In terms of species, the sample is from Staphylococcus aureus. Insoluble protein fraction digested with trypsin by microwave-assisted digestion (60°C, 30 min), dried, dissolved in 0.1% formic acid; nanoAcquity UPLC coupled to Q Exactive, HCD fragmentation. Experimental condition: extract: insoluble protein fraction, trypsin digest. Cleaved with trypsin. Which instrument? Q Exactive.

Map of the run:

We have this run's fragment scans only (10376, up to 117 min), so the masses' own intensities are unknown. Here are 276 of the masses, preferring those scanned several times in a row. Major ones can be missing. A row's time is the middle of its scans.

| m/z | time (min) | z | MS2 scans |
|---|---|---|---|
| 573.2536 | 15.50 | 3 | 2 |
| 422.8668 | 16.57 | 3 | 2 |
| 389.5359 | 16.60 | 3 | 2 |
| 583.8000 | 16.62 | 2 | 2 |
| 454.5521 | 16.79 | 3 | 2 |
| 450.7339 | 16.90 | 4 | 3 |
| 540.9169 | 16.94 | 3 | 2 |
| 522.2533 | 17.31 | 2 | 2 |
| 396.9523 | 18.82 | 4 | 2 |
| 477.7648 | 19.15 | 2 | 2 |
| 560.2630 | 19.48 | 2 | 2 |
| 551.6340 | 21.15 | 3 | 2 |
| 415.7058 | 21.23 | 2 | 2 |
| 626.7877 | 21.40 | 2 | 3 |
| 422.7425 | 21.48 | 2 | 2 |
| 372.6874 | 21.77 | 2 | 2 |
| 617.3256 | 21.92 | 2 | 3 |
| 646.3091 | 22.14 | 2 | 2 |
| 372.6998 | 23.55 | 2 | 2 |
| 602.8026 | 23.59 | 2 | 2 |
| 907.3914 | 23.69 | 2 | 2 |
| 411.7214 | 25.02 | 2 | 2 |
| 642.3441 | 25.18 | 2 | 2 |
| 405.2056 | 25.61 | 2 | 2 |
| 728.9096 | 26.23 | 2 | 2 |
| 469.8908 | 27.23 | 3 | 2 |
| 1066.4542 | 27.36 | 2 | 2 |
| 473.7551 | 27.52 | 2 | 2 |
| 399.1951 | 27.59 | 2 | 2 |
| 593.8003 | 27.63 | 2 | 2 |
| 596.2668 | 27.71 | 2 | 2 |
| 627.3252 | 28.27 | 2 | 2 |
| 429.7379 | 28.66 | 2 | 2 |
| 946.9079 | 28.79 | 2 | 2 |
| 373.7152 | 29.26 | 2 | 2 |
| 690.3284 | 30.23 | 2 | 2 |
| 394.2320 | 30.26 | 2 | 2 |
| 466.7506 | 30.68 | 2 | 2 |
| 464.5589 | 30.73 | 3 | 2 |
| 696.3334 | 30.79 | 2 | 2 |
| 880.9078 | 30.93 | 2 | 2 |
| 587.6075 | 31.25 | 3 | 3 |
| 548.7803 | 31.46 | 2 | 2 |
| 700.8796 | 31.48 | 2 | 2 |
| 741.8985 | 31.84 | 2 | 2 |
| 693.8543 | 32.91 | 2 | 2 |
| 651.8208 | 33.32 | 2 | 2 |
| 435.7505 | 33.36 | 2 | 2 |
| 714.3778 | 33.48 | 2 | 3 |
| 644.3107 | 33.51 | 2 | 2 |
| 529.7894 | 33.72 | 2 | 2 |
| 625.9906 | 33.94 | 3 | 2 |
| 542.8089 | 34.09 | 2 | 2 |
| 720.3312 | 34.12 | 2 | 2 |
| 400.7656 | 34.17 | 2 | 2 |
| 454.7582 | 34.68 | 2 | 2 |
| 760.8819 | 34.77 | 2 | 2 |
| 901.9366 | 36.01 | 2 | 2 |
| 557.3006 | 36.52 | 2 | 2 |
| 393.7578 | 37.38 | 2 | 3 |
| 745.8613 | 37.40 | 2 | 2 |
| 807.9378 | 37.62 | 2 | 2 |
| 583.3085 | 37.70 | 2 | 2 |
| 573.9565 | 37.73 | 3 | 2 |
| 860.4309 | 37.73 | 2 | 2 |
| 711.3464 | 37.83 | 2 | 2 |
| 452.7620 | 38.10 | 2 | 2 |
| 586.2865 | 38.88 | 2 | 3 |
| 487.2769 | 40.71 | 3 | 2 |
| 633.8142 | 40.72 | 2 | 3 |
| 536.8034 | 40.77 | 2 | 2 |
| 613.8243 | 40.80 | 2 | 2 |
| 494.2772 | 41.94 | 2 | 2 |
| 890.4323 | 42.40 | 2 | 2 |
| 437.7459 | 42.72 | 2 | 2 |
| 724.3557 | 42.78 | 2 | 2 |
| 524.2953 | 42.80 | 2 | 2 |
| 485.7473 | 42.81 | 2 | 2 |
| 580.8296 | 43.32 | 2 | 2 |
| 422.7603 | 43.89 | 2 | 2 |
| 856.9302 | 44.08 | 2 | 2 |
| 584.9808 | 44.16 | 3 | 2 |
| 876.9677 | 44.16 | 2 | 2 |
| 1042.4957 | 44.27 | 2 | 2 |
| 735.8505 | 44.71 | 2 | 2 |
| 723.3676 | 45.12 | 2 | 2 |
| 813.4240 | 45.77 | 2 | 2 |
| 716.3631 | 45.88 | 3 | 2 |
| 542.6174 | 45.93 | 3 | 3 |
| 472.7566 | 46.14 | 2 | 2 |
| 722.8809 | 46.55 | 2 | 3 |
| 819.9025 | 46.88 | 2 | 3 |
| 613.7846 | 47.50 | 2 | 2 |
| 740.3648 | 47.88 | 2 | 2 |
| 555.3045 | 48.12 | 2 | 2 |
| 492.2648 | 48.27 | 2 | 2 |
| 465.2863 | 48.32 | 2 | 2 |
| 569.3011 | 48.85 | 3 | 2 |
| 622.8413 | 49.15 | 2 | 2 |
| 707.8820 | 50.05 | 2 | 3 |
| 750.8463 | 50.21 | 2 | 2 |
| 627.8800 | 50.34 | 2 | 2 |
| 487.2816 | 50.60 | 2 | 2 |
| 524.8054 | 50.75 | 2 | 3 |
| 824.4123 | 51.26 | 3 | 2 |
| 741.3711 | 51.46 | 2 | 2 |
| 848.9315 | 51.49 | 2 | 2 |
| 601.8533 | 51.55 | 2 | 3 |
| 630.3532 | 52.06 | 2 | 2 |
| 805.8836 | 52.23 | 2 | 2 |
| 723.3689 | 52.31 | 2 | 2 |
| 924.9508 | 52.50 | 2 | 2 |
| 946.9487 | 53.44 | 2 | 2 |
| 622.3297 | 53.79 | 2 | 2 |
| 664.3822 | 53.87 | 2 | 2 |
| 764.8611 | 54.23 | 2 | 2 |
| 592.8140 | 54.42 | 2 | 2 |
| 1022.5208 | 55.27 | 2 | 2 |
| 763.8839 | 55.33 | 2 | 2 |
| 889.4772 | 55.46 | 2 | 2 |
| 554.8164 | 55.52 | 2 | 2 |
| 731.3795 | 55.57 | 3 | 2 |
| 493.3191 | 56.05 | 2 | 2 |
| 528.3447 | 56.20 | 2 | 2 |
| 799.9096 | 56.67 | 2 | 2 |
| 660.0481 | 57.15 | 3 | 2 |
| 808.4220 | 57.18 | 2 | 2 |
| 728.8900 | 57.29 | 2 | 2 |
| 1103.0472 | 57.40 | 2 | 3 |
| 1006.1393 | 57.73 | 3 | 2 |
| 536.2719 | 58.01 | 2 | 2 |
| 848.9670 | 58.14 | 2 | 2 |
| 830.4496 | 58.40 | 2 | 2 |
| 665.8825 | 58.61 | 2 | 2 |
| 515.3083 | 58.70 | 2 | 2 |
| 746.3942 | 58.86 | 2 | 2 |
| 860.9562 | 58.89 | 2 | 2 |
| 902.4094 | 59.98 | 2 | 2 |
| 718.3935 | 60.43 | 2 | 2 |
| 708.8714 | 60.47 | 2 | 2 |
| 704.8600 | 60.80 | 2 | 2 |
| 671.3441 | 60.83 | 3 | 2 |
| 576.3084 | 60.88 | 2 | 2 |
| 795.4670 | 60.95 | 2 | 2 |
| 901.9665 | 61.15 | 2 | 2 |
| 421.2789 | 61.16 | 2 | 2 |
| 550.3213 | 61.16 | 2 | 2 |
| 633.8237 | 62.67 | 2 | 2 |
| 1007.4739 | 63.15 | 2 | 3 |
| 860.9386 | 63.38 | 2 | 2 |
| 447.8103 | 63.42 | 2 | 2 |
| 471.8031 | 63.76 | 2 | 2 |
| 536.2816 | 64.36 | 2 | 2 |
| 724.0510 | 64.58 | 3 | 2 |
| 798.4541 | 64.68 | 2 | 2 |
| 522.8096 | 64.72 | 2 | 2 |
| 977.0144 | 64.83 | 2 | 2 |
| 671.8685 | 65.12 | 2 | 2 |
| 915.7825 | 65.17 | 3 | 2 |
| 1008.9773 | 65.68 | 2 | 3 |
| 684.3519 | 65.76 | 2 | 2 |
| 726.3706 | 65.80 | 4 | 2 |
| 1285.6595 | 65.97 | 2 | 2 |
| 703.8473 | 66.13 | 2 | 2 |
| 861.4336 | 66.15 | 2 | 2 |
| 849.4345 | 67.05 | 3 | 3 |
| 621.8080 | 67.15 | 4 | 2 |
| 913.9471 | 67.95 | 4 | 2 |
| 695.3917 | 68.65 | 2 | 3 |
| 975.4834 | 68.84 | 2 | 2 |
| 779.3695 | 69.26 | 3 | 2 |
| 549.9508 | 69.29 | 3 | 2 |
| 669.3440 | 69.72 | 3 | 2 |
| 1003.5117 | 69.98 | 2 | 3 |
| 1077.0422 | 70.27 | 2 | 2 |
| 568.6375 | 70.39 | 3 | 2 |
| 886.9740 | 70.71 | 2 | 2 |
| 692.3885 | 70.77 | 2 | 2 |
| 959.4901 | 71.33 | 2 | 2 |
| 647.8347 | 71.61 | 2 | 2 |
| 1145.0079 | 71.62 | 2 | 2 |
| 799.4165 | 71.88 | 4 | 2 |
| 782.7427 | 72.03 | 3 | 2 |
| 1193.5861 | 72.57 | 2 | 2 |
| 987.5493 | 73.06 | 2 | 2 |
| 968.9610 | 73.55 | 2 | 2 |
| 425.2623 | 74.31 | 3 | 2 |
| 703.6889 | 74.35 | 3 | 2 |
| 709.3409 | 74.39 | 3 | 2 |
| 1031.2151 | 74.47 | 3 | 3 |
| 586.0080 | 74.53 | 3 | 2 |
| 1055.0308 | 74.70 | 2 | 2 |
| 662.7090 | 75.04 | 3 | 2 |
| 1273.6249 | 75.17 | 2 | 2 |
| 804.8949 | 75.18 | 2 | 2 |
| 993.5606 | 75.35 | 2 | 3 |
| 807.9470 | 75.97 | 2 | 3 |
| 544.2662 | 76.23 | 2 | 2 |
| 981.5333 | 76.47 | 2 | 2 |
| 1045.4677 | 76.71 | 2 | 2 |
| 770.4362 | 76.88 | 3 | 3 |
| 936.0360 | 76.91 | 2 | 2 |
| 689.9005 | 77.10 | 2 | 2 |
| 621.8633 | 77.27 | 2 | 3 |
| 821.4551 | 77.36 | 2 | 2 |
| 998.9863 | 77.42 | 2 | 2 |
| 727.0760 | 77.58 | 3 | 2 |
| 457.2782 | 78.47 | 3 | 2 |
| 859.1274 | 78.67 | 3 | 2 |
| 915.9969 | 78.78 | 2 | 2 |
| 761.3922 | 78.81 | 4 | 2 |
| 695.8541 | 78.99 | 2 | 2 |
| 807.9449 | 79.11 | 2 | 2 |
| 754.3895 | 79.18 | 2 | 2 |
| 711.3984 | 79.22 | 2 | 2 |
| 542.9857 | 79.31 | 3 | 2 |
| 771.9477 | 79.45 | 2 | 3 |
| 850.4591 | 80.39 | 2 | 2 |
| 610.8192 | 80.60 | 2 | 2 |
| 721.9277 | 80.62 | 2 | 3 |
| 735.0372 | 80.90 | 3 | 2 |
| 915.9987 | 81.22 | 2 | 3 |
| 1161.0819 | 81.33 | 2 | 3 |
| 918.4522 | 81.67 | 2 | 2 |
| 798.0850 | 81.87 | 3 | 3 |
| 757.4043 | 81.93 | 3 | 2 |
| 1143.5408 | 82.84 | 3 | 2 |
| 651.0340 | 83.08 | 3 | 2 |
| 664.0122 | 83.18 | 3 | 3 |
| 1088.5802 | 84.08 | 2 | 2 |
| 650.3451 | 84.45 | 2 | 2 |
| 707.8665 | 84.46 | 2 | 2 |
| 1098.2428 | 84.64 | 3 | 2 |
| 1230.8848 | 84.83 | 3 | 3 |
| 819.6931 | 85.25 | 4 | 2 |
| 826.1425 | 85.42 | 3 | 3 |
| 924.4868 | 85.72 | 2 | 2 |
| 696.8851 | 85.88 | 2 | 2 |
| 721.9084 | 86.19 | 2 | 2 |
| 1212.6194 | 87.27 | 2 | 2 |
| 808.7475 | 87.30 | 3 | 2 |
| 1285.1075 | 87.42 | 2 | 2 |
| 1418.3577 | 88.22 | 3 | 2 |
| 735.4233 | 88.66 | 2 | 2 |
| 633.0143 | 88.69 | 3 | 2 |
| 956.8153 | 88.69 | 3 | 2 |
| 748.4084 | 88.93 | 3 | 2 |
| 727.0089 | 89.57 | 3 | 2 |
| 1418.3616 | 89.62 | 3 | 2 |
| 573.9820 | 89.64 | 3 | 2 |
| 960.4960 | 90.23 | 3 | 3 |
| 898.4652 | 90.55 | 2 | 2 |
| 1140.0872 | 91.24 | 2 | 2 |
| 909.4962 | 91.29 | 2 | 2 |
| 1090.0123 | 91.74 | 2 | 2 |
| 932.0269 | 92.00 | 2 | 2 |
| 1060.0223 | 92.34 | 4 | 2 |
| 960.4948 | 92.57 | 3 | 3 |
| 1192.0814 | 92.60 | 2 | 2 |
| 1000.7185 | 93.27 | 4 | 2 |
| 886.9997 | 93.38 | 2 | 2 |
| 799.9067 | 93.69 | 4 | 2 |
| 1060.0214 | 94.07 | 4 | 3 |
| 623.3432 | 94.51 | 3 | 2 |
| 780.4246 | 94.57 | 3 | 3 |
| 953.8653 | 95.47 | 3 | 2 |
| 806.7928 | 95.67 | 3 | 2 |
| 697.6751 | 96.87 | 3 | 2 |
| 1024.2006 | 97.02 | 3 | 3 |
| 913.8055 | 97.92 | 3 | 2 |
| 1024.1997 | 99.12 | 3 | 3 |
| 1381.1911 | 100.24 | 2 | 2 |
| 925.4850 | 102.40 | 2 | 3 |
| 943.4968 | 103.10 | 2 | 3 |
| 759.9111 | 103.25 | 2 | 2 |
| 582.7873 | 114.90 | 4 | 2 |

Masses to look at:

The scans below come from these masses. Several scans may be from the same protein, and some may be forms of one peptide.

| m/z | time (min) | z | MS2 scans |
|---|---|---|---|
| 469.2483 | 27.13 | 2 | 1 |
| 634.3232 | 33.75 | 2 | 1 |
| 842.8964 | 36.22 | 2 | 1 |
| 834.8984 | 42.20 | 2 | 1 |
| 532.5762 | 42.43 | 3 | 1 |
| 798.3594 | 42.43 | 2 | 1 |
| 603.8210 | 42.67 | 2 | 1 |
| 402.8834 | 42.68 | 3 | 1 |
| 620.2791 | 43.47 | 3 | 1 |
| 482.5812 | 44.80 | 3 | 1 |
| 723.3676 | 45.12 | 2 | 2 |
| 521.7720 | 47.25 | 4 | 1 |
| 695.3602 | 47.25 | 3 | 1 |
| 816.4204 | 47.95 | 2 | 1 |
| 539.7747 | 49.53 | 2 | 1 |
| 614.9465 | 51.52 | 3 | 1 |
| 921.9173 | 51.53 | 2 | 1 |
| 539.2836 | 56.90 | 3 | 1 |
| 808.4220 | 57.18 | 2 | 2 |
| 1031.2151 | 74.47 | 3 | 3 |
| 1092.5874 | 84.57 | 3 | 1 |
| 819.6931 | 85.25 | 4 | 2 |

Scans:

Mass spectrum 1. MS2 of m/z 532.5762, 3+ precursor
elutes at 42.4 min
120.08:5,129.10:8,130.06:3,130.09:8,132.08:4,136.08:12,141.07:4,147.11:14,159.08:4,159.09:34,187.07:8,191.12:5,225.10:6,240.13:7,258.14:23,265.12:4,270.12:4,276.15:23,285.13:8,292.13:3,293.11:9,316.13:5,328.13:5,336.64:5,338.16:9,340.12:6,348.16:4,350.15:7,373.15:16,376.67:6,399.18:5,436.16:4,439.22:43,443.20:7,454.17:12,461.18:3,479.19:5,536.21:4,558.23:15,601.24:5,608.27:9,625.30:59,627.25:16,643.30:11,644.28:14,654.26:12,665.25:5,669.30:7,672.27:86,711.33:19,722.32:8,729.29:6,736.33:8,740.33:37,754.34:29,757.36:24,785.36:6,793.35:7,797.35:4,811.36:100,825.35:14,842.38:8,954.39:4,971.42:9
Top hit: AFHSDNLGEWYEK
Assignment confidence: 99%
Annotation:
- F immonium, 120.08
- y1-H2O+, 129.10
- y1-NH3+, 130.09
- Y immonium, 136.08
- y1+, 147.11
- int GE-CO, 159.08
- W immonium, 159.09
- int GE, 187.07
- a2+, 191.12
- int HS, 225.10
- y2-H2O+, 258.14
- int YE-CO, 265.12
- y2+, 276.15
- int FH, 285.13
- int YE, 293.11
- int EW, 316.13
- b6-NH3++, 328.13
- b6++, 336.64
- b3-H2O+, 338.16
- int HSD, 340.12
- int WY, 350.15
- int GEW, 373.15
- y3+, 439.22
- b4+, 443.20
- int HSDN, 454.17
- int EWY-H2O, 461.18
- int EWY, 479.19
- int GEWY, 536.21
- b5+, 558.23
- y4-NH3+, 608.27
- y4+, 625.30
- a6+, 644.28
- b6-H2O+, 654.26
- b6+, 672.27
- y5-H2O+, 736.33
- y5+, 754.34
- a7+, 757.36
- b7+, 785.36
- y6-H2O+, 793.35
- y6+, 811.36
- b8-NH3+, 825.35
- b8+, 842.38
- b9-NH3+, 954.39
- b9+, 971.42

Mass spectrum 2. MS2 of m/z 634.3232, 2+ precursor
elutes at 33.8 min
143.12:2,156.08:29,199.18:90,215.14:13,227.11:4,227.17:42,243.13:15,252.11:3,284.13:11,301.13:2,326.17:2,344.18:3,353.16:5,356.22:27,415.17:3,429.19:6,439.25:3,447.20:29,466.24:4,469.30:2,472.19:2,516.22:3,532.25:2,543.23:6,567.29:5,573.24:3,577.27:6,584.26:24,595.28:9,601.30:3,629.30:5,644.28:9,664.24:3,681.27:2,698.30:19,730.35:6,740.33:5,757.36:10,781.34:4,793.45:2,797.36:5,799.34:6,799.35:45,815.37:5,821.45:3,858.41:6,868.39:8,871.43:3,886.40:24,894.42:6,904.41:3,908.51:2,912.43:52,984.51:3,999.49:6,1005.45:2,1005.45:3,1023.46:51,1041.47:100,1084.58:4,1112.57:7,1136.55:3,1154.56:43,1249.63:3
Top hit: IIELTNHYGAH
Assignment confidence: 99%
Annotation:
- y1+, 156.08
- a2+, 199.18
- int LT, 215.14
- y2+, 227.11
- b2+, 227.17
- int IE, 243.13
- int NH, 252.11
- y3+, 284.13
- int HY, 301.13
- int ELT-H2O, 326.17
- int ELT, 344.18
- int TNH, 353.16
- b3+, 356.22
- int NHY, 415.17
- y4-H2O+, 429.19
- y4+, 447.20
- int LTNH, 466.24
- b4+, 469.30
- int NHYG, 472.19
- int TNHY, 516.22
- y5+, 584.26
- y6-NH3+, 681.27
- y6+, 698.30
- y7-H2O+, 781.34
- a7+, 793.45
- y7+, 799.35
- b7+, 821.45
- y8-H2O+, 894.42
- y8+, 912.43
- b8+, 984.51
- y9-H2O+, 1023.46
- y9+, 1041.47
- a10+, 1084.58
- b10+, 1112.57
- y10-H2O+, 1136.55
- y10+, 1154.56

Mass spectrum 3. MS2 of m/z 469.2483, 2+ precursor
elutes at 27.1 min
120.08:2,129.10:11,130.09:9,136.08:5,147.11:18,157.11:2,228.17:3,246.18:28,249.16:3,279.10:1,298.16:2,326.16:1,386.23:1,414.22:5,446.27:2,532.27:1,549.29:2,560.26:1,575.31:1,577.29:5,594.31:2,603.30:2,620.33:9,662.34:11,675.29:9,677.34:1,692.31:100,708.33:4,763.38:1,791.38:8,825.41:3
Top hit: RWAYDVK
Assignment confidence: 99%
Annotation:
- y1-H2O+, 129.10
- y1-NH3+, 130.09
- Y immonium, 136.08
- y1+, 147.11
- y2-H2O+, 228.17
- y2+, 246.18
- int YD, 279.10
- b2-NH3+, 326.16
- a3+, 386.23
- b3+, 414.22
- a4+, 549.29
- b4-NH3+, 560.26
- b4+, 577.29
- b5-NH3+, 675.29
- b5+, 692.31
- a6+, 763.38
- b6+, 791.38

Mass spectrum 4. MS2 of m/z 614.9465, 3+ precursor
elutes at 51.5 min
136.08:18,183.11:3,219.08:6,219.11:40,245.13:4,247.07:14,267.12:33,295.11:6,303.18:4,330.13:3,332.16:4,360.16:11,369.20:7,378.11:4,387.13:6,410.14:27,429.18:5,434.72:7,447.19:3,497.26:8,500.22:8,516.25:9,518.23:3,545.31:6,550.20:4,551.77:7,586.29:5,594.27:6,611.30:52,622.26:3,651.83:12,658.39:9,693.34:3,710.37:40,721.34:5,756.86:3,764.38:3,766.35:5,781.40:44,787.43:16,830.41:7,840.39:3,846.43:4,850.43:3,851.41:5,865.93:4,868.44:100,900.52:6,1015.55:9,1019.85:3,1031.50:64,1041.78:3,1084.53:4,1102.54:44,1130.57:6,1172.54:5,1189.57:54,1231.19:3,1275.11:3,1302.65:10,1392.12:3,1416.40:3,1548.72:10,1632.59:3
Top hit: YMDMLSAYSAVNQGHR
Assignment confidence: 99%
Annotation:
- Y immonium, 136.08
- int MD-CO, 219.08
- int ML, 245.13
- int MD, 247.07
- a2+, 267.12
- b2+, 295.11
- int MLS, 332.16
- int DML, 360.16
- y3+, 369.20
- int MDM, 378.11
- b3+, 410.14
- y8++, 434.72
- int DMLS, 447.19
- y4+, 497.26
- y9++, 516.25
- y10++, 551.77
- y11-H2O++, 586.29
- y5-NH3+, 594.27
- y5+, 611.30
- y12++, 651.83
- y6-NH3+, 693.34
- y6+, 710.37
- y7-NH3+, 764.38
- y14-NH3++, 766.35
- y7+, 781.40
- y15++, 840.39
- y8-H2O+, 850.43
- y8-NH3+, 851.41
- y8+, 868.44
- y9+, 1031.50
- y10-H2O+, 1084.53
- y10+, 1102.54
- y11-NH3+, 1172.54
- y11+, 1189.57
- y12+, 1302.65
- y14+, 1548.72
Probably co-isolated: VDDLELLEQR, 2+, precursor 615.32. Ions: y2+ 303.18, b3+ 330.13, y4+ 545.31, y5+ 658.39, y6+ 787.43, y7+ 900.52, y9+ 1130.57

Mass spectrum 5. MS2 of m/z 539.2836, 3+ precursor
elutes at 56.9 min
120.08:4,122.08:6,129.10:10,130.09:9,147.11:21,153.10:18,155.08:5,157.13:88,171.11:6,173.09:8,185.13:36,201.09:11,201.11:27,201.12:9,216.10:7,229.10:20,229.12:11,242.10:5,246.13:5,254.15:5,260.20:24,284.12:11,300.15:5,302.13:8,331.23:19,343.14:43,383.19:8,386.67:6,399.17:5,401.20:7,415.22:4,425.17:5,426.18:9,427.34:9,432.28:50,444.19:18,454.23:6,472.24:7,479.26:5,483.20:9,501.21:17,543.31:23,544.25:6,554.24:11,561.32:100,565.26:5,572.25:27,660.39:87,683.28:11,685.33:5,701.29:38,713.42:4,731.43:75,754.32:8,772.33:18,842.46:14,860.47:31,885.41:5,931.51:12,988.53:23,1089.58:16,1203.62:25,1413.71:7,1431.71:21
Top hit: ALPMNTGAEAVETALK
Assignment confidence: 99%
Annotation:
- y1-H2O+, 129.10
- y1-NH3+, 130.09
- y1+, 147.11
- int TA-H2O, 155.08
- a2+, 157.13
- int AV, 171.11
- int TA, 173.09
- b2+, 185.13
- int AE, 201.09
- int PM-CO, 201.11
- int VE-CO, 201.12
- int NT, 216.10
- int PM, 229.10
- int VE, 229.12
- y2+, 260.20
- int ETA-H2O, 284.12
- int EAV, 300.15
- int ETA, 302.13
- y3+, 331.23
- int PMN, 343.14
- int AVET, 401.20
- int ETAL, 415.22
- y4+, 432.28
- int PMNT, 444.19
- int PMNTG, 501.21
- y5-H2O+, 543.31
- y5+, 561.32
- int PMNTGA, 572.25
- y6+, 660.39
- b7+, 685.33
- y7-H2O+, 713.42
- y7+, 731.43
- y8-H2O+, 842.46
- y8+, 860.47
- b9+, 885.41
- y9+, 931.51
- y10+, 988.53
- y11+, 1089.58
- y12+, 1203.62
- y14-H2O+, 1413.71
- y14+, 1431.71

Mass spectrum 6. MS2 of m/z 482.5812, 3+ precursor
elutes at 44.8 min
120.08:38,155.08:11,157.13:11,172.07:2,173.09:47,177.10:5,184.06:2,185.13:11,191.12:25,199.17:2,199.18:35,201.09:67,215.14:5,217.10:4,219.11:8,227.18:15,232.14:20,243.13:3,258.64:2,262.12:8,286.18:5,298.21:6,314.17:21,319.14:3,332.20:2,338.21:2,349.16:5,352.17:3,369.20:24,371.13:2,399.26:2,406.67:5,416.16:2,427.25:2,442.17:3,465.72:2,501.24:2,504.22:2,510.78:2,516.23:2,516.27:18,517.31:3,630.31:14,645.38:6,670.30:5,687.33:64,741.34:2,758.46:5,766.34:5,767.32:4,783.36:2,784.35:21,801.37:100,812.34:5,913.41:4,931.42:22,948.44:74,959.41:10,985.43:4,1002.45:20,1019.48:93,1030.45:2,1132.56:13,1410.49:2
Top hit: AEIIAFNGNFHGR
Assignment confidence: 99%
Annotation:
- F immonium, 120.08
- int IA-CO, 157.13
- int NG, 172.07
- a2+, 173.09
- int IA, 185.13
- int AF-CO, 191.12
- int II-CO, 199.18
- b2+, 201.09
- int EI-CO, 215.14
- int AF, 219.11
- int II, 227.18
- y2+, 232.14
- int EI, 243.13
- y4++, 258.64
- int FN, 262.12
- a3+, 286.18
- int IIA, 298.21
- b3+, 314.17
- int FNG, 319.14
- int IAF, 332.20
- y3-NH3+, 352.17
- y3+, 369.20
- a4+, 399.26
- b4+, 427.25
- y4+, 516.27
- y5+, 630.31
- y6-NH3+, 670.30
- y6+, 687.33
- y7-NH3+, 784.35
- y7+, 801.37
- y8-NH3+, 931.42
- y8+, 948.44
- y9-NH3+, 1002.45
- y9+, 1019.48
- y10+, 1132.56

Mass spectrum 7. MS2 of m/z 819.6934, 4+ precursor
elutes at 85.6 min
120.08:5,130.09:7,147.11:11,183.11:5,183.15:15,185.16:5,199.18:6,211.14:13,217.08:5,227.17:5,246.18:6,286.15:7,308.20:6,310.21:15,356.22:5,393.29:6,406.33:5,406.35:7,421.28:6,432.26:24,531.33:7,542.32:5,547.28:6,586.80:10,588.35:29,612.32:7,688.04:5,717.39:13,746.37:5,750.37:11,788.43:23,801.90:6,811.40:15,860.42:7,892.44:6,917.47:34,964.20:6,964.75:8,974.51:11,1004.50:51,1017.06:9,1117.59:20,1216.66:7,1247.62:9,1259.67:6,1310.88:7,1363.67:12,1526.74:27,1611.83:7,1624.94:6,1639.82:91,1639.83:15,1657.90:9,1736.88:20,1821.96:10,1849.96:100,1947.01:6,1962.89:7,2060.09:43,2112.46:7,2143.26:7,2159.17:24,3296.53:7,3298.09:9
Top hit: IIELTNHYGAHNYLPLPIVISEAEGVWVK
Assignment confidence: 99%
Annotation:
- y1-NH3+, 130.09
- y1+, 147.11
- int LP-CO, 183.15
- a2+, 199.18
- int LP, 211.14
- int SE, 217.08
- b2+, 227.17
- y2+, 246.18
- int VW, 286.15
- int PLP, 308.20
- int PIV, 310.21
- b3+, 356.22
- int LPLP, 421.28
- y3+, 432.26
- y4+, 531.33
- b14+++, 547.28
- y5+, 588.35
- y6+, 717.39
- y7+, 788.43
- b14-H2O++, 811.40
- y8+, 917.47
- y9+, 1004.50
- y10+, 1117.59
- y11+, 1216.66
- b12+, 1363.67
- b13+, 1526.74
- a14+, 1611.83
- b14+, 1639.82
- b15+, 1736.88
- a16+, 1821.96
- b16+, 1849.96
- b17+, 1947.01
- b18+, 2060.09
- b19+, 2159.17

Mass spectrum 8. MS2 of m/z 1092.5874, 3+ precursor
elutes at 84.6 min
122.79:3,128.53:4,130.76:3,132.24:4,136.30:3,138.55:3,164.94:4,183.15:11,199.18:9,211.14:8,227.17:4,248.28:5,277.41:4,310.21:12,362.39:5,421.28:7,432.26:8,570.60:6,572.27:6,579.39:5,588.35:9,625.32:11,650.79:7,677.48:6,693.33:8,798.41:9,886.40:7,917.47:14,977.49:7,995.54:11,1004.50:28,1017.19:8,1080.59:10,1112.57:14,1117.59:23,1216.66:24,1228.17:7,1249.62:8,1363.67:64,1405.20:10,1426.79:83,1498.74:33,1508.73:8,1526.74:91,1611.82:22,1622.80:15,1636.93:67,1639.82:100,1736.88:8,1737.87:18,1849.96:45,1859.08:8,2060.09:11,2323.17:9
Same neutral mass as scan 7, in a different charge state. Recurring here: scan 7's b16+, b18+, y3+, y5+, y8+, y9+, y10+ and y11+.
Top hit: IIELTNHYGAHNYLPLPIVISEAEGVWVK
Assignment confidence: 99%
Annotation:
- int LP-CO, 183.15
- a2+, 199.18
- int LP, 211.14
- b2+, 227.17
- int PIV, 310.21
- int LPLP, 421.28
- y3+, 432.26
- y5+, 588.35
- b11++, 625.32
- y8+, 917.47
- y9+, 1004.50
- y27+++, 1017.19
- b10+, 1112.57
- y10+, 1117.59
- y11+, 1216.66
- b11+, 1249.62
- b12+, 1363.67
- y13+, 1426.79
- a13+, 1498.74
- b13-H2O+, 1508.73
- b13+, 1526.74
- a14+, 1611.82
- b14-NH3+, 1622.80
- y15+, 1636.93
- b14+, 1639.82
- b15+, 1736.88
- b16+, 1849.96
- b18+, 2060.09

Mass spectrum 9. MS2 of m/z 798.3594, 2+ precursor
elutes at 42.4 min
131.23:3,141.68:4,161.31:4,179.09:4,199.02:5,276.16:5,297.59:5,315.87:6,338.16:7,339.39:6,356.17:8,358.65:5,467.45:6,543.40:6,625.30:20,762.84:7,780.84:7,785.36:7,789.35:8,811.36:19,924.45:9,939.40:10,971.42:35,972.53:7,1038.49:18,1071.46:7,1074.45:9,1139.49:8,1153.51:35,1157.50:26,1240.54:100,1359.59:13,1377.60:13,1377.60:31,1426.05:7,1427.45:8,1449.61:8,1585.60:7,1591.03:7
Same neutral mass as scan 1, in a different charge state and at about the same time. The peaks in common include that scan's b7+, b9+, y2+, y4+ and y6+.
Top hit: AFHSDNLGEWYEK
Assignment confidence: 99%
Annotation:
- y2+, 276.16
- b3-H2O+, 338.16
- b3+, 356.17
- y4+, 625.30
- y12++, 762.84
- b7+, 785.36
- precursor-H2O++, 789.35
- y6+, 811.36
- y7+, 924.45
- b9+, 971.42
- y8+, 1038.49
- b10-H2O+, 1139.49
- y9+, 1153.51
- b10+, 1157.50
- y10+, 1240.54
- y11-H2O+, 1359.59
- y11+, 1377.60
- b12+, 1449.61

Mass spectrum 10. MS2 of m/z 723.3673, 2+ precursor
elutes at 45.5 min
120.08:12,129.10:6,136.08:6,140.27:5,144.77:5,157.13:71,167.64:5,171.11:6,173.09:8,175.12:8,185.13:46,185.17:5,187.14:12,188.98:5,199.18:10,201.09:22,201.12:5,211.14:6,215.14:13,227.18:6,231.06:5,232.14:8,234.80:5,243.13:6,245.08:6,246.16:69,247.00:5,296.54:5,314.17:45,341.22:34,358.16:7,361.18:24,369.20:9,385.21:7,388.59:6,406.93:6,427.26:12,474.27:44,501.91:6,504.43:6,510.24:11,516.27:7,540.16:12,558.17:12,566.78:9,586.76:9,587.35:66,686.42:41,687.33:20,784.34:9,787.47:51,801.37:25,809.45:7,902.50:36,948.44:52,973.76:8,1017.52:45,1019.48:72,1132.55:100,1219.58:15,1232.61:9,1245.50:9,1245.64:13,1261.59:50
Same neutral mass as scan 6, at another charge. Recurring here: scan 6's y2+, y3+, y4+, y6+, y7+, y8+, y9+ and y10+.
Top hit: AEIIAFNGNFHGR
Assignment confidence: 99%
Annotation:
- F immonium, 120.08
- a2+, 173.09
- y1+, 175.12
- b2+, 201.09
- y2+, 232.14
- b3+, 314.17
- y3+, 369.20
- b4+, 427.26
- y9++, 510.24
- y4+, 516.27
- y10++, 566.78
- y6+, 687.33
- y7-NH3+, 784.34
- y7+, 801.37
- y8+, 948.44
- y9+, 1019.48
- y10+, 1132.55
- y11+, 1245.64

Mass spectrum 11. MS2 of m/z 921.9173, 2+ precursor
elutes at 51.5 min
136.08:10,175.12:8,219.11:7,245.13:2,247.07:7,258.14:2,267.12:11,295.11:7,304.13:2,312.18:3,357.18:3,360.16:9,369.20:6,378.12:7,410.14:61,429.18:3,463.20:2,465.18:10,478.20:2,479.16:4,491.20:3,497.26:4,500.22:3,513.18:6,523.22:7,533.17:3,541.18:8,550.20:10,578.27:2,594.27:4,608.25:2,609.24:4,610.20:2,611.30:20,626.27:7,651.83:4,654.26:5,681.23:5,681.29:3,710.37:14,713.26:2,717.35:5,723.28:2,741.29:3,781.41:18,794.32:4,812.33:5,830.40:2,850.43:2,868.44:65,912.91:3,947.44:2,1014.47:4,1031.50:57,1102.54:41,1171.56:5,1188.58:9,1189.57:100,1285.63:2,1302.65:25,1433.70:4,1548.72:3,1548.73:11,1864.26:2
The same neutral mass as scan 4, at another charge and at about the same time. Recurring here: that scan's y7+, y8+, y9+, y10+, y11+, y12+, y12++ and y14+.
Top hit: YMDMLSAYSAVNQGHR
Assignment confidence: 99%
Annotation:
- Y immonium, 136.08
- y1+, 175.12
- int ML, 245.13
- int MD, 247.07
- int SAV, 258.14
- a2+, 267.12
- b2+, 295.11
- y2+, 312.18
- int DML, 360.16
- y3+, 369.20
- int MDM, 378.12
- b3+, 410.14
- int MDML, 491.20
- y4+, 497.26
- a4+, 513.18
- b4+, 541.18
- y5-NH3+, 594.27
- y5+, 611.30
- a5+, 626.27
- y12++, 651.83
- b5+, 654.26
- y6+, 710.37
- y13++, 717.35
- b6-H2O+, 723.28
- b6+, 741.29
- y7+, 781.41
- b7-H2O+, 794.32
- b7+, 812.33
- y8-H2O+, 850.43
- y8+, 868.44
- precursor-H2O++, 912.91
- y9-NH3+, 1014.47
- y9+, 1031.50
- y10+, 1102.54
- y11-H2O+, 1171.56
- y11+, 1189.57
- y12-NH3+, 1285.63
- y12+, 1302.65
- y13+, 1433.70
- y14+, 1548.72

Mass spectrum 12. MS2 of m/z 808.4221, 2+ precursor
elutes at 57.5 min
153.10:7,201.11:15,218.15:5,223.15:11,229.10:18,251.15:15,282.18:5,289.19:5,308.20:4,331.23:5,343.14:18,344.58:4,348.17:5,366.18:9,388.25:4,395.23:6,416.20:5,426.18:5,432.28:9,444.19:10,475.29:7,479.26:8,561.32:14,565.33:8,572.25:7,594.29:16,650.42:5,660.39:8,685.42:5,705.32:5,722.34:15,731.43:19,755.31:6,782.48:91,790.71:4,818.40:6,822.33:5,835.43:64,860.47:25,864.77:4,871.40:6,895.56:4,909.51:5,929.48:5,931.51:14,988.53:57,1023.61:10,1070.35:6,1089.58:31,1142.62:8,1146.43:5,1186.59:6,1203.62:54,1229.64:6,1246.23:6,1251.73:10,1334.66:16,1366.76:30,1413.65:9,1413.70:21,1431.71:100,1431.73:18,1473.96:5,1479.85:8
Same neutral mass as scan 5, in a different charge state. The peaks in common include scan 5's y6+, y7+, y8+, y9+, y10+, y11+, y12+ and y14+.
Top hit: ALPMNTGAEAVETALK
Assignment confidence: 99%
Annotation:
- int PM-CO, 201.11
- int PM, 229.10
- b3+, 282.18
- y3+, 331.23
- int PMN, 343.14
- y4+, 432.28
- int PMNT, 444.19
- y5+, 561.32
- int PMNTGA, 572.25
- y6+, 660.39
- y7+, 731.43
- y8+, 860.47
- y9+, 931.51
- y10+, 988.53
- y11+, 1089.58
- y12-NH3+, 1186.59
- y12+, 1203.62
- y13+, 1334.66
- y14-H2O+, 1413.70
- y14+, 1431.71

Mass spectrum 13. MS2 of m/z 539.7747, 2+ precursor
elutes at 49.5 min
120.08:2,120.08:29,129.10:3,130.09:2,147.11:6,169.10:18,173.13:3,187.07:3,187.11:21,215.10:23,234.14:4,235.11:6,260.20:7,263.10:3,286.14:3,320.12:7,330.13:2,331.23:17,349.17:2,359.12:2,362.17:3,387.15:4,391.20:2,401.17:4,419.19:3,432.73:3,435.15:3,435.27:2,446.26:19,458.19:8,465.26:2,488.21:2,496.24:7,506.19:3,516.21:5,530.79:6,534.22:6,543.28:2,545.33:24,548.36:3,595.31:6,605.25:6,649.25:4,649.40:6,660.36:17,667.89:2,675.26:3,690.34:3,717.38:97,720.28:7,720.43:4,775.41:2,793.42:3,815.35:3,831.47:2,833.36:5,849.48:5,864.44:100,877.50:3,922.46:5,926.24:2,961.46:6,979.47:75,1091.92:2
Top hit: VDFGDVDALK
Assignment confidence: 99%
Annotation:
- F immonium, 120.08
- y1-H2O+, 129.10
- y1-NH3+, 130.09
- y1+, 147.11
- int DA, 187.07
- a2+, 187.11
- b2+, 215.10
- int DF-CO, 235.11
- y2+, 260.20
- int DF, 263.10
- int VDA, 286.14
- int DFG, 320.12
- int DVD, 330.13
- y3+, 331.23
- b3+, 362.17
- int GDVD, 387.15
- a4+, 391.20
- int DVDA, 401.17
- b4+, 419.19
- y8++, 432.73
- int DFGD, 435.15
- y4+, 446.26
- b5-H2O+, 516.21
- b5+, 534.22
- y5+, 545.33
- y6+, 660.36
- y7+, 717.38
- y8+, 864.44
- y9-H2O+, 961.46
- y9+, 979.47

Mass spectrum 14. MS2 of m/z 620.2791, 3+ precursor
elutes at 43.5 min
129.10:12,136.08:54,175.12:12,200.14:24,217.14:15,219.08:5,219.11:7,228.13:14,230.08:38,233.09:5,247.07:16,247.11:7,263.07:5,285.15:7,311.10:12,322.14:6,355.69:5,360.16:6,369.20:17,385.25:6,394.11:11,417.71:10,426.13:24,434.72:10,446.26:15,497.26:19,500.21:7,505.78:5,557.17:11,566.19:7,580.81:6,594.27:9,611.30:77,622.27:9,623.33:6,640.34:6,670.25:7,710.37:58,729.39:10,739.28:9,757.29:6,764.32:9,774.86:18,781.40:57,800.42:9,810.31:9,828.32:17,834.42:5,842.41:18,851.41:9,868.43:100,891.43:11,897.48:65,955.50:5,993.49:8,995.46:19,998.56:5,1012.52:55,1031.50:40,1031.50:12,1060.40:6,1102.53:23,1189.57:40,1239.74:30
Relative to scan 11, this peptide measures about 16.00 Da heavier. The peaks in common include that scan's y4+, y5+, y6+, y7+, y8+, y9+, y10+ and y11+. Moved by the same mass: that scan's b2+ to 311.10, b3+ to 426.13, b4+ to 557.17, b5+ to 670.25, b6+ to 757.29.
Top hit: YM[+15.9949]DMLSAYSAVNQGHR
Assignment confidence: 99%
Annotation:
- Y immonium, 136.08
- y1+, 175.12
- int DM-CO, 219.08
- int DM, 247.07
- b2-CH4SO+, 247.11
- int M[+15.9949]D, 263.07
- int AVN, 285.15
- b2+, 311.10
- int SAY, 322.14
- y6++, 355.69
- int DML, 360.16
- y3+, 369.20
- int M[+15.9949]DM, 394.11
- b3+, 426.13
- y8++, 434.72
- y4+, 497.26
- b4+, 557.17
- y5-NH3+, 594.27
- y5+, 611.30
- b5+, 670.25
- y6+, 710.37
- b6-H2O+, 739.28
- b6+, 757.29
- b7-CH4SO+, 764.32
- y14++, 774.86
- y7+, 781.40
- b7-H2O+, 810.31
- b7+, 828.32
- y8-NH3+, 851.41
- y8+, 868.43
- y9+, 1031.50
- b9-H2O+, 1060.40
- y10+, 1102.53
- y11+, 1189.57
Probably co-isolated: LDIPANTEPIR, 2+, precursor 619.84. Ions: y3+ 385.25, y6+ 729.39, y7+ 800.42, y8+ 897.48

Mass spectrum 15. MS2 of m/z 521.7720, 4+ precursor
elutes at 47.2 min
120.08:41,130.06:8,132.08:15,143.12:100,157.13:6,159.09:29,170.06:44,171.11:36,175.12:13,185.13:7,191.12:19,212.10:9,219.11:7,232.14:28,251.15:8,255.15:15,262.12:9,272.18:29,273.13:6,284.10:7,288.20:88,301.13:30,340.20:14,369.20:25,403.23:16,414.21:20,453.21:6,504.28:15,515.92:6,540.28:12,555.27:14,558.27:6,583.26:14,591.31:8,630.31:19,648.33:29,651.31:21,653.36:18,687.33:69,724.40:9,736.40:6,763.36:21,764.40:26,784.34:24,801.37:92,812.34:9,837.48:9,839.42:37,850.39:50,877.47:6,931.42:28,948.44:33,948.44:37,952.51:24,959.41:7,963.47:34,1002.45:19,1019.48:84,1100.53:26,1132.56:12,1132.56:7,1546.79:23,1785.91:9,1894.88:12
Compared with scan 6, this peptide measures about 638.34 Da heavier. The peaks in common include scan 6's y2+, y3+, y5+, y6+, y7+, y8+, y9+ and y10+. Moved by the same mass: scan 6's b2+ to 839.42 (b8+ here), b3+ to 952.51 (b9+ here).
Top hit: GIEPNKAEIIAFNGNFHGR
Assignment confidence: 99%
Annotation:
- F immonium, 120.08
- a2+, 143.12
- int IA-CO, 157.13
- b2+, 171.11
- y1+, 175.12
- int IA, 185.13
- int AF-CO, 191.12
- int PN, 212.10
- int AF, 219.11
- y2+, 232.14
- int FN, 262.12
- int PNK, 340.20
- y3+, 369.20
- int PNKAE, 540.28
- y10-NH3++, 558.27
- y5+, 630.31
- int PNKAEI, 653.36
- y6+, 687.33
- y7-NH3+, 784.34
- y7+, 801.37
- b8+, 839.42
- y8-NH3+, 931.42
- y8+, 948.44
- b9+, 952.51
- y9-NH3+, 1002.45
- y9+, 1019.48
- y10+, 1132.56

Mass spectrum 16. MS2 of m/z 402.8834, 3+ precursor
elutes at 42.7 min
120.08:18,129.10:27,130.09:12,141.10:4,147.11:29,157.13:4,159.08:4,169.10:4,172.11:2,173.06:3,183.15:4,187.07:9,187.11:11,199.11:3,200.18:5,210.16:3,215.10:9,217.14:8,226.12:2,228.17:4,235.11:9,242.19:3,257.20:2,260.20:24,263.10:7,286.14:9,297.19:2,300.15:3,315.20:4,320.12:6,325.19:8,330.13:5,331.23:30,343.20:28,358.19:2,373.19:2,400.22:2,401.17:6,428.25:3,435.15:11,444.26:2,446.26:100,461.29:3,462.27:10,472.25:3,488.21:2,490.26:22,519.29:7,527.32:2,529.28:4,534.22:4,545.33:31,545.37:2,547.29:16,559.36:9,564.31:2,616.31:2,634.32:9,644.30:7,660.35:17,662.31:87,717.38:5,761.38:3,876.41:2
Against scan 13, the neutral mass is about 128.09 Da heavier. Recurring here: scan 13's y1+, y2+, y3+, y4+, y5+, y6+ and y7+. Shifted by that mass: that scan's b2+ to 343.20 (b3+ here), b3+ to 490.26 (b4+ here), b4+ to 547.29 (b5+ here), b5+ to 662.31 (b6+ here).
Top hit: KVDFGDVDALK
Assignment confidence: 99%
Annotation:
- F immonium, 120.08
- y1-H2O+, 129.10
- y1-NH3+, 130.09
- y1+, 147.11
- int DA-CO, 159.08
- int GD, 173.06
- int DA, 187.07
- int VD-CO, 187.11
- a2+, 200.18
- b2-H2O+, 210.16
- int VD, 215.10
- b2+, 228.17
- int DF-CO, 235.11
- y2-H2O+, 242.19
- y2+, 260.20
- int DF, 263.10
- int VDA, 286.14
- int DAL, 300.15
- a3+, 315.20
- int DFG, 320.12
- b3-H2O+, 325.19
- int DVD, 330.13
- y3+, 331.23
- b3+, 343.20
- int DVDA, 401.17
- y4-H2O+, 428.25
- int DFGD, 435.15
- y4+, 446.26
- a4+, 462.27
- b4-H2O+, 472.25
- b4+, 490.26
- a5+, 519.29
- y5-H2O+, 527.32
- b5-H2O+, 529.28
- y5+, 545.33
- b5+, 547.29
- a6+, 634.32
- b6-H2O+, 644.30
- y6+, 660.35
- b6+, 662.31
- y7+, 717.38
- b7+, 761.38
- b8+, 876.41

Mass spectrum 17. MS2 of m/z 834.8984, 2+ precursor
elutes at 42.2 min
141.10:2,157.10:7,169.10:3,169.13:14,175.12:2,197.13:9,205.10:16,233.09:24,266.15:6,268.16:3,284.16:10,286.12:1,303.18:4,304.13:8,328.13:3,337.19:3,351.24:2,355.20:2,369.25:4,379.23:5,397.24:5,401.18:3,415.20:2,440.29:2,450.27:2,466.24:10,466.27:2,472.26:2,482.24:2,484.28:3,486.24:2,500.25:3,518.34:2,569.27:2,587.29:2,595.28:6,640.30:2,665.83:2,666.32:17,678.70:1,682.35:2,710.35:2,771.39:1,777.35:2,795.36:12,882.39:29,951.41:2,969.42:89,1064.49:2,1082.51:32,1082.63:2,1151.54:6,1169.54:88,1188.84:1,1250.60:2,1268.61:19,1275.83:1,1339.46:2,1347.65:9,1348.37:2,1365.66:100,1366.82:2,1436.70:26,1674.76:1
Top hit: TMAPVSLSSEAEYQR
Assignment confidence: 99%
Annotation:
- int AP-CO, 141.10
- int AP, 169.10
- int PV-CO, 169.13
- y1+, 175.12
- int PV, 197.13
- a2+, 205.10
- b2+, 233.09
- int PVS-H2O, 266.15
- int APV, 268.16
- int PVS, 284.16
- b3-H2O+, 286.12
- y2+, 303.18
- b3+, 304.13
- int APVS, 355.20
- int PVSL, 397.24
- b4+, 401.18
- y3+, 466.24
- a5+, 472.26
- b5-H2O+, 482.24
- int PVSLS, 484.28
- b5+, 500.25
- b6-H2O+, 569.27
- b6+, 587.29
- y4+, 595.28
- y5+, 666.32
- y13-NH3++, 710.35
- y6-H2O+, 777.35
- y6+, 795.36
- y7+, 882.39
- y8-H2O+, 951.41
- y8+, 969.42
- y9-H2O+, 1064.49
- y9+, 1082.51
- y10-H2O+, 1151.54
- y10+, 1169.54
- y11-H2O+, 1250.60
- y11+, 1268.61
- y12-H2O+, 1347.65
- y12+, 1365.66
- y13+, 1436.70

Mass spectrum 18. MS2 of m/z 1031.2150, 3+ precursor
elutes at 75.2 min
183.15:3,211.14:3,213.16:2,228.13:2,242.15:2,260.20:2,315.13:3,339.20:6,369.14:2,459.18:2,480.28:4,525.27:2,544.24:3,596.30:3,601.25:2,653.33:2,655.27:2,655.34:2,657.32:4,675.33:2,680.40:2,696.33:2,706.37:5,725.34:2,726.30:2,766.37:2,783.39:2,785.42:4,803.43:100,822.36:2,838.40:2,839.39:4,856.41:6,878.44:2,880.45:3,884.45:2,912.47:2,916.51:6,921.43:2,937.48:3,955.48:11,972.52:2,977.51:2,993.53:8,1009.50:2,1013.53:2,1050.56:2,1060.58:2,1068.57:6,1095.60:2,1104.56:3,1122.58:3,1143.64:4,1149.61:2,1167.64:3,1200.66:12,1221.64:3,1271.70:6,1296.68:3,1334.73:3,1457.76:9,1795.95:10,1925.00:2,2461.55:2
Top hit: AAINENTAAVLVEPIQGEAGINIPPEGYLK
Assignment confidence: 90%
Annotation:
- int PI-CO, 183.15
- int PI, 211.14
- int VL, 213.16
- int IN, 228.13
- int IQ, 242.15
- y2+, 260.20
- int QGE, 315.13
- int PIQ, 339.20
- int NENT, 459.18
- y4+, 480.28
- int PIQGE, 525.27
- int PPEGY, 544.24
- int PIQGEA, 596.30
- int PPEGYL, 657.32
- b7-H2O+, 696.33
- y6+, 706.37
- y7-H2O+, 785.42
- y7+, 803.43
- b9-H2O+, 838.40
- b9-NH3+, 839.39
- b9+, 856.41
- y8+, 916.51
- b10-H2O+, 937.48
- b10+, 955.48
- y9-NH3+, 1013.53
- b11-H2O+, 1050.56
- b11+, 1068.57
- y10+, 1143.64
- b12-H2O+, 1149.61
- b12+, 1167.64
- y11+, 1200.66
- y12+, 1271.70
- b13+, 1296.68
- y14+, 1457.76
- y17+, 1795.95
- y18+, 1925.00

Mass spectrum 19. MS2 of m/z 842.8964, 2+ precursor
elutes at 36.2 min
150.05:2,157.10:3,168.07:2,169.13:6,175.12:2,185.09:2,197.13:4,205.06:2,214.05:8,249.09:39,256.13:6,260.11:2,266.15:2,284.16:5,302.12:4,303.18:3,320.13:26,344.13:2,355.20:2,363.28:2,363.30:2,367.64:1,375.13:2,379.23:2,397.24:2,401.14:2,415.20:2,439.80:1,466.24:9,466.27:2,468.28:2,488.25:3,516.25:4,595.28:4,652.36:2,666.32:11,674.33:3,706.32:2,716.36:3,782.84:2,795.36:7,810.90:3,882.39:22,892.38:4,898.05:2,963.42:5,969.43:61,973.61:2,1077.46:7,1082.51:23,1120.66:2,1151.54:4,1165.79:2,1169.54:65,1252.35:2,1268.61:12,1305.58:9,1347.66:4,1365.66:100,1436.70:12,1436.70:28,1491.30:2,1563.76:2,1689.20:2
Compared with scan 17, the neutral mass is about 16.00 Da heavier. The peaks in common include that scan's y6+, y7+, y8+, y9+, y10+, y11+, y12+ and y13+. Moved by the same mass: that scan's b2+ to 249.09, b3+ to 320.13, b5+ to 516.25.
Top hit: TM[+15.9949]APVSLSSEAEYQR
Assignment confidence: 99%
Annotation:
- int PV-CO, 169.13
- y1+, 175.12
- b2-CH4SO+, 185.09
- int PV, 197.13
- b2+, 249.09
- b3-CH4SO+, 256.13
- int PVS-H2O, 266.15
- int PVS, 284.16
- b3-H2O+, 302.12
- y2+, 303.18
- b3+, 320.13
- int APVS, 355.20
- int PVSL, 397.24
- int M[+15.9949]APV, 415.20
- y3+, 466.24
- a5+, 488.25
- b5+, 516.25
- y4+, 595.28
- y5+, 666.32
- y12-H2O++, 674.33
- b7+, 716.36
- y6+, 795.36
- precursor-CH4SO++, 810.90
- y7+, 882.39
- y8+, 969.43
- y9+, 1082.51
- y10-H2O+, 1151.54
- y10+, 1169.54
- y11+, 1268.61
- y12-H2O+, 1347.66
- y12+, 1365.66
- y13+, 1436.70

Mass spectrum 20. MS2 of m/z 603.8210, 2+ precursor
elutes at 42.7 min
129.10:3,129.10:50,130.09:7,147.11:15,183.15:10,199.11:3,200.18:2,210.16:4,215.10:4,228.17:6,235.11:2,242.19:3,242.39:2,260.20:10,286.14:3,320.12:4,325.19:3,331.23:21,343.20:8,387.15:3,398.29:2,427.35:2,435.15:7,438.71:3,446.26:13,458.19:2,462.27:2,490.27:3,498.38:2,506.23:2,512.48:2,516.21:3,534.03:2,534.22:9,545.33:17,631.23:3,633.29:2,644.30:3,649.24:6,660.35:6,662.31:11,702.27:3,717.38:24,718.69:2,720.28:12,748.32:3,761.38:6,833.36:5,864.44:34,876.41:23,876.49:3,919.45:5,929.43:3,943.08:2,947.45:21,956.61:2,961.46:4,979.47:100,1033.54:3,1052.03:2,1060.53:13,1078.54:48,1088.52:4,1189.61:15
The same neutral mass as scan 16, at another charge and at about the same time. The peaks in common include that scan's b8+, y1+, y2+, y3+, y4+, y5+, y6+ and y7+.
Top hit: KVDFGDVDALK
Assignment confidence: 99%
Annotation:
- y1-H2O+, 129.10
- y1-NH3+, 130.09
- y1+, 147.11
- a2+, 200.18
- b2-H2O+, 210.16
- int VD, 215.10
- b2+, 228.17
- y2-H2O+, 242.19
- y2+, 260.20
- int VDA, 286.14
- int DFG, 320.12
- b3-H2O+, 325.19
- y3+, 331.23
- b3+, 343.20
- int GDVD, 387.15
- int DFGD, 435.15
- b8++, 438.71
- y4+, 446.26
- a4+, 462.27
- b4+, 490.27
- y5+, 545.33
- b6-H2O+, 644.30
- y6+, 660.35
- b6+, 662.31
- y7+, 717.38
- b7+, 761.38
- y8+, 864.44
- b8+, 876.41
- a9+, 919.45
- b9-H2O+, 929.43
- b9+, 947.45
- y9-H2O+, 961.46
- y9+, 979.47
- b10+, 1060.53
- y10+, 1078.54

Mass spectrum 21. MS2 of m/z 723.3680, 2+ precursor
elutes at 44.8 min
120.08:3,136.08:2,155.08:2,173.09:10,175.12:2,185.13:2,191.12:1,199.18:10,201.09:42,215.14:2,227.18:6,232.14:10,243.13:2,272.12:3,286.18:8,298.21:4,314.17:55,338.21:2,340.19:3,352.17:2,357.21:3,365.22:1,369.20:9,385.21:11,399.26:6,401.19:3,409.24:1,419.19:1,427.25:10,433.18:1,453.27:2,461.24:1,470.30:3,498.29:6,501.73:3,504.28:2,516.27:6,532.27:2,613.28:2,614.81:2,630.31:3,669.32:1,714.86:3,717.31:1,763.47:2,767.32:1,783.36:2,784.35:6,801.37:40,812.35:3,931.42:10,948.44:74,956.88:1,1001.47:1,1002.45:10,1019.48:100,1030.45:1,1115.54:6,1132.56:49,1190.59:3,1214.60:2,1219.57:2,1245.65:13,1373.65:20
Same neutral mass as scan 6, in a different charge state and at about the same time. Recurring here: that scan's y2+, y3+, y4+, y5+, y7+, y8+, y9+ and y10+.
Top hit: AEIIAFNGNFHGR
Assignment confidence: 99%
Annotation:
- F immonium, 120.08
- a2+, 173.09
- y1+, 175.12
- int IA, 185.13
- int II-CO, 199.18
- b2+, 201.09
- int EI-CO, 215.14
- int II, 227.18
- y2+, 232.14
- int EI, 243.13
- a3+, 286.18
- int IIA, 298.21
- b3+, 314.17
- y3-NH3+, 352.17
- y3+, 369.20
- a4+, 399.26
- y7++, 401.19
- b4-H2O+, 409.24
- b4+, 427.25
- int FNGN, 433.18
- a5+, 470.30
- b5+, 498.29
- y9-NH3++, 501.73
- y4+, 516.27
- y5-NH3+, 613.28
- y11-NH3++, 614.81
- y5+, 630.31
- precursor-NH3++, 714.86
- y7-NH3+, 784.35
- y7+, 801.37
- y8-NH3+, 931.42
- y8+, 948.44
- y9-NH3+, 1002.45
- y9+, 1019.48
- y10-NH3+, 1115.54
- y10+, 1132.56
- b11+, 1214.60
- y11+, 1245.65

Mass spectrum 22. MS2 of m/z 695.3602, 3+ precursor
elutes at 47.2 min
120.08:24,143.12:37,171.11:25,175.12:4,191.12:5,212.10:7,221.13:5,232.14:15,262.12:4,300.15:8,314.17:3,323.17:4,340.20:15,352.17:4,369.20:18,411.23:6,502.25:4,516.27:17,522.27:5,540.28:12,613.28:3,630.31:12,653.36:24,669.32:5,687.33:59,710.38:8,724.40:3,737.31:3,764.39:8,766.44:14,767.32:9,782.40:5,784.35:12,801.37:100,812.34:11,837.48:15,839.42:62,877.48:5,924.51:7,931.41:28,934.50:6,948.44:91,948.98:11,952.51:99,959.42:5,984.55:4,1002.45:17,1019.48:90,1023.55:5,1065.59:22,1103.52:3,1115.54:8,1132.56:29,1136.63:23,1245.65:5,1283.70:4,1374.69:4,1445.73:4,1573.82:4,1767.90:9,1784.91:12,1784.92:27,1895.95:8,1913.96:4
The same neutral mass as scan 15, at another charge and at about the same time. The peaks in common include that scan's y2+, y3+, y5+, y6+, y7+, y8+, y9+ and y10+.
Top hit: GIEPNKAEIIAFNGNFHGR
Assignment confidence: 99%
Annotation:
- F immonium, 120.08
- a2+, 143.12
- b2+, 171.11
- y1+, 175.12
- int PN, 212.10
- y2+, 232.14
- int FN, 262.12
- b3+, 300.15
- int AEI, 314.17
- int PNK, 340.20
- y3-NH3+, 352.17
- y3+, 369.20
- int PNKA, 411.23
- y4+, 516.27
- int PNKAE, 540.28
- y5-NH3+, 613.28
- y5+, 630.31
- int PNKAEI, 653.36
- y6+, 687.33
- b7+, 710.38
- y7-NH3+, 784.35
- y7+, 801.37
- b8+, 839.42
- a9+, 924.51
- y8-NH3+, 931.41
- b9-H2O+, 934.50
- y8+, 948.44
- y17-NH3++, 948.98
- b9+, 952.51
- y9-NH3+, 1002.45
- y9+, 1019.48
- b10+, 1065.59
- y10-NH3+, 1115.54
- y10+, 1132.56
- b11+, 1136.63
- y11+, 1245.65
- b12+, 1283.70
- y12+, 1374.69
- y13+, 1445.73
- y14+, 1573.82
- y16-NH3+, 1767.90
- y16+, 1784.92
- y17-H2O+, 1895.95
- y17+, 1913.96

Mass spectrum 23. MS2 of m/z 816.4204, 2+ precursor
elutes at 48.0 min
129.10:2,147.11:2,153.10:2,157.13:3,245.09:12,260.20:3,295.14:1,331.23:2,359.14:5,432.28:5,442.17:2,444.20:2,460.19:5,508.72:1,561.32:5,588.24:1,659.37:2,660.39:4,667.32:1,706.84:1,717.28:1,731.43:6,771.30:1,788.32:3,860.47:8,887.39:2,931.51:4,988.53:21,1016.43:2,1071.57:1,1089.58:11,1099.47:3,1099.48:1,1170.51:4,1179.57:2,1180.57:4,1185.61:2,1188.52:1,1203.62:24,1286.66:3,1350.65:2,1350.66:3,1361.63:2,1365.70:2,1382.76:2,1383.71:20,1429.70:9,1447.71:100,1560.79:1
Against scan 12, the neutral mass is about 16.00 Da heavier. Shared peaks include that scan's y5+, y6+, y7+, y8+, y9+, y10+, y11+ and y12+. Moved by the same mass: that scan's y13+ to 1350.65, y14+ to 1447.71.
Top hit: ALPM[+15.9949]NTGAEAVETALK
Assignment confidence: 99%
Annotation:
- y1-H2O+, 129.10
- y1+, 147.11
- a2+, 157.13
- int PM[+15.9949], 245.09
- y2+, 260.20
- y3+, 331.23
- int PM[+15.9949]N, 359.14
- y4+, 432.28
- int PM[+15.9949]NT, 460.19
- y5+, 561.32
- int PM[+15.9949]NTGA, 588.24
- y6+, 660.39
- y13-NH3++, 667.32
- y7+, 731.43
- y8+, 860.47
- y9+, 931.51
- y10+, 988.53
- y11-H2O+, 1071.57
- y11+, 1089.58
- y12-H2O+, 1185.61
- y12+, 1203.62
- y13-CH4SO+, 1286.66
- y13+, 1350.65
- y14-CH4SO+, 1383.71
- y14-H2O+, 1429.70
- y14+, 1447.71
- y15+, 1560.79

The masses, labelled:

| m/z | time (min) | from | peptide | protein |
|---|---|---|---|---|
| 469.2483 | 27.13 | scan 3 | RWAYDVK | rocD2 |
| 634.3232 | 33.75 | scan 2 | IIELTNHYGAH | rocD2 |
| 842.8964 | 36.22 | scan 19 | TM[+15.9949]APVSLSSEAEYQR | rocD2 |
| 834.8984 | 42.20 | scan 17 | TMAPVSLSSEAEYQR | rocD2 |
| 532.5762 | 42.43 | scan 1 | AFHSDNLGEWYEK | rocD2 |
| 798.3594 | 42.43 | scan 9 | AFHSDNLGEWYEK | rocD2 |
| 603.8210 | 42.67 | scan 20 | KVDFGDVDALK | rocD2 |
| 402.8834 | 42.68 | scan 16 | KVDFGDVDALK | rocD2 |
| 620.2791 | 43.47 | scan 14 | YM[+15.9949]DMLSAYSAVNQGHR | rocD2 |
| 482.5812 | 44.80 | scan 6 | AEIIAFNGNFHGR | rocD2 |
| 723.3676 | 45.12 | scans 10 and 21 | AEIIAFNGNFHGR | rocD2 |
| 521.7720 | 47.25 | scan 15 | GIEPNKAEIIAFNGNFHGR | rocD2 |
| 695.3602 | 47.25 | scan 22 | GIEPNKAEIIAFNGNFHGR | rocD2 |
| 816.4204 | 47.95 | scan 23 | ALPM[+15.9949]NTGAEAVETALK | rocD2 |
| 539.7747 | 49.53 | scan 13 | VDFGDVDALK | rocD2 |
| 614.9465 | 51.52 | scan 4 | YMDMLSAYSAVNQGHR | rocD2 |
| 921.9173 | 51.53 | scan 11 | YMDMLSAYSAVNQGHR | rocD2 |
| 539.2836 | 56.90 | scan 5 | ALPMNTGAEAVETALK | rocD2 |
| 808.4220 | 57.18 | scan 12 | ALPMNTGAEAVETALK | rocD2 |
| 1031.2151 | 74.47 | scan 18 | AAINENTAAVLVEPIQGEAGINIPPEGYLK | rocD2 |
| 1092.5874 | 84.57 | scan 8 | IIELTNHYGAHNYLPLPIVISEAEGVWVK | rocD2 |
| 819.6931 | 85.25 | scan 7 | IIELTNHYGAHNYLPLPIVISEAEGVWVK | rocD2 |

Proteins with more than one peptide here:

- Scans 1, 2, 3, 4, 5, 6, 7, 8, 9, 10, 11, 12, 13, 14, 15, 16, 17, 18, 19, 20, 21, 22 and 23: 12 peptides of Ornithine aminotransferase 2 (rocD2, P60297). These scans cover residues 7-35, 42-57, 78-90, 100-115, 119-159 and 170-210 of its 396 residues.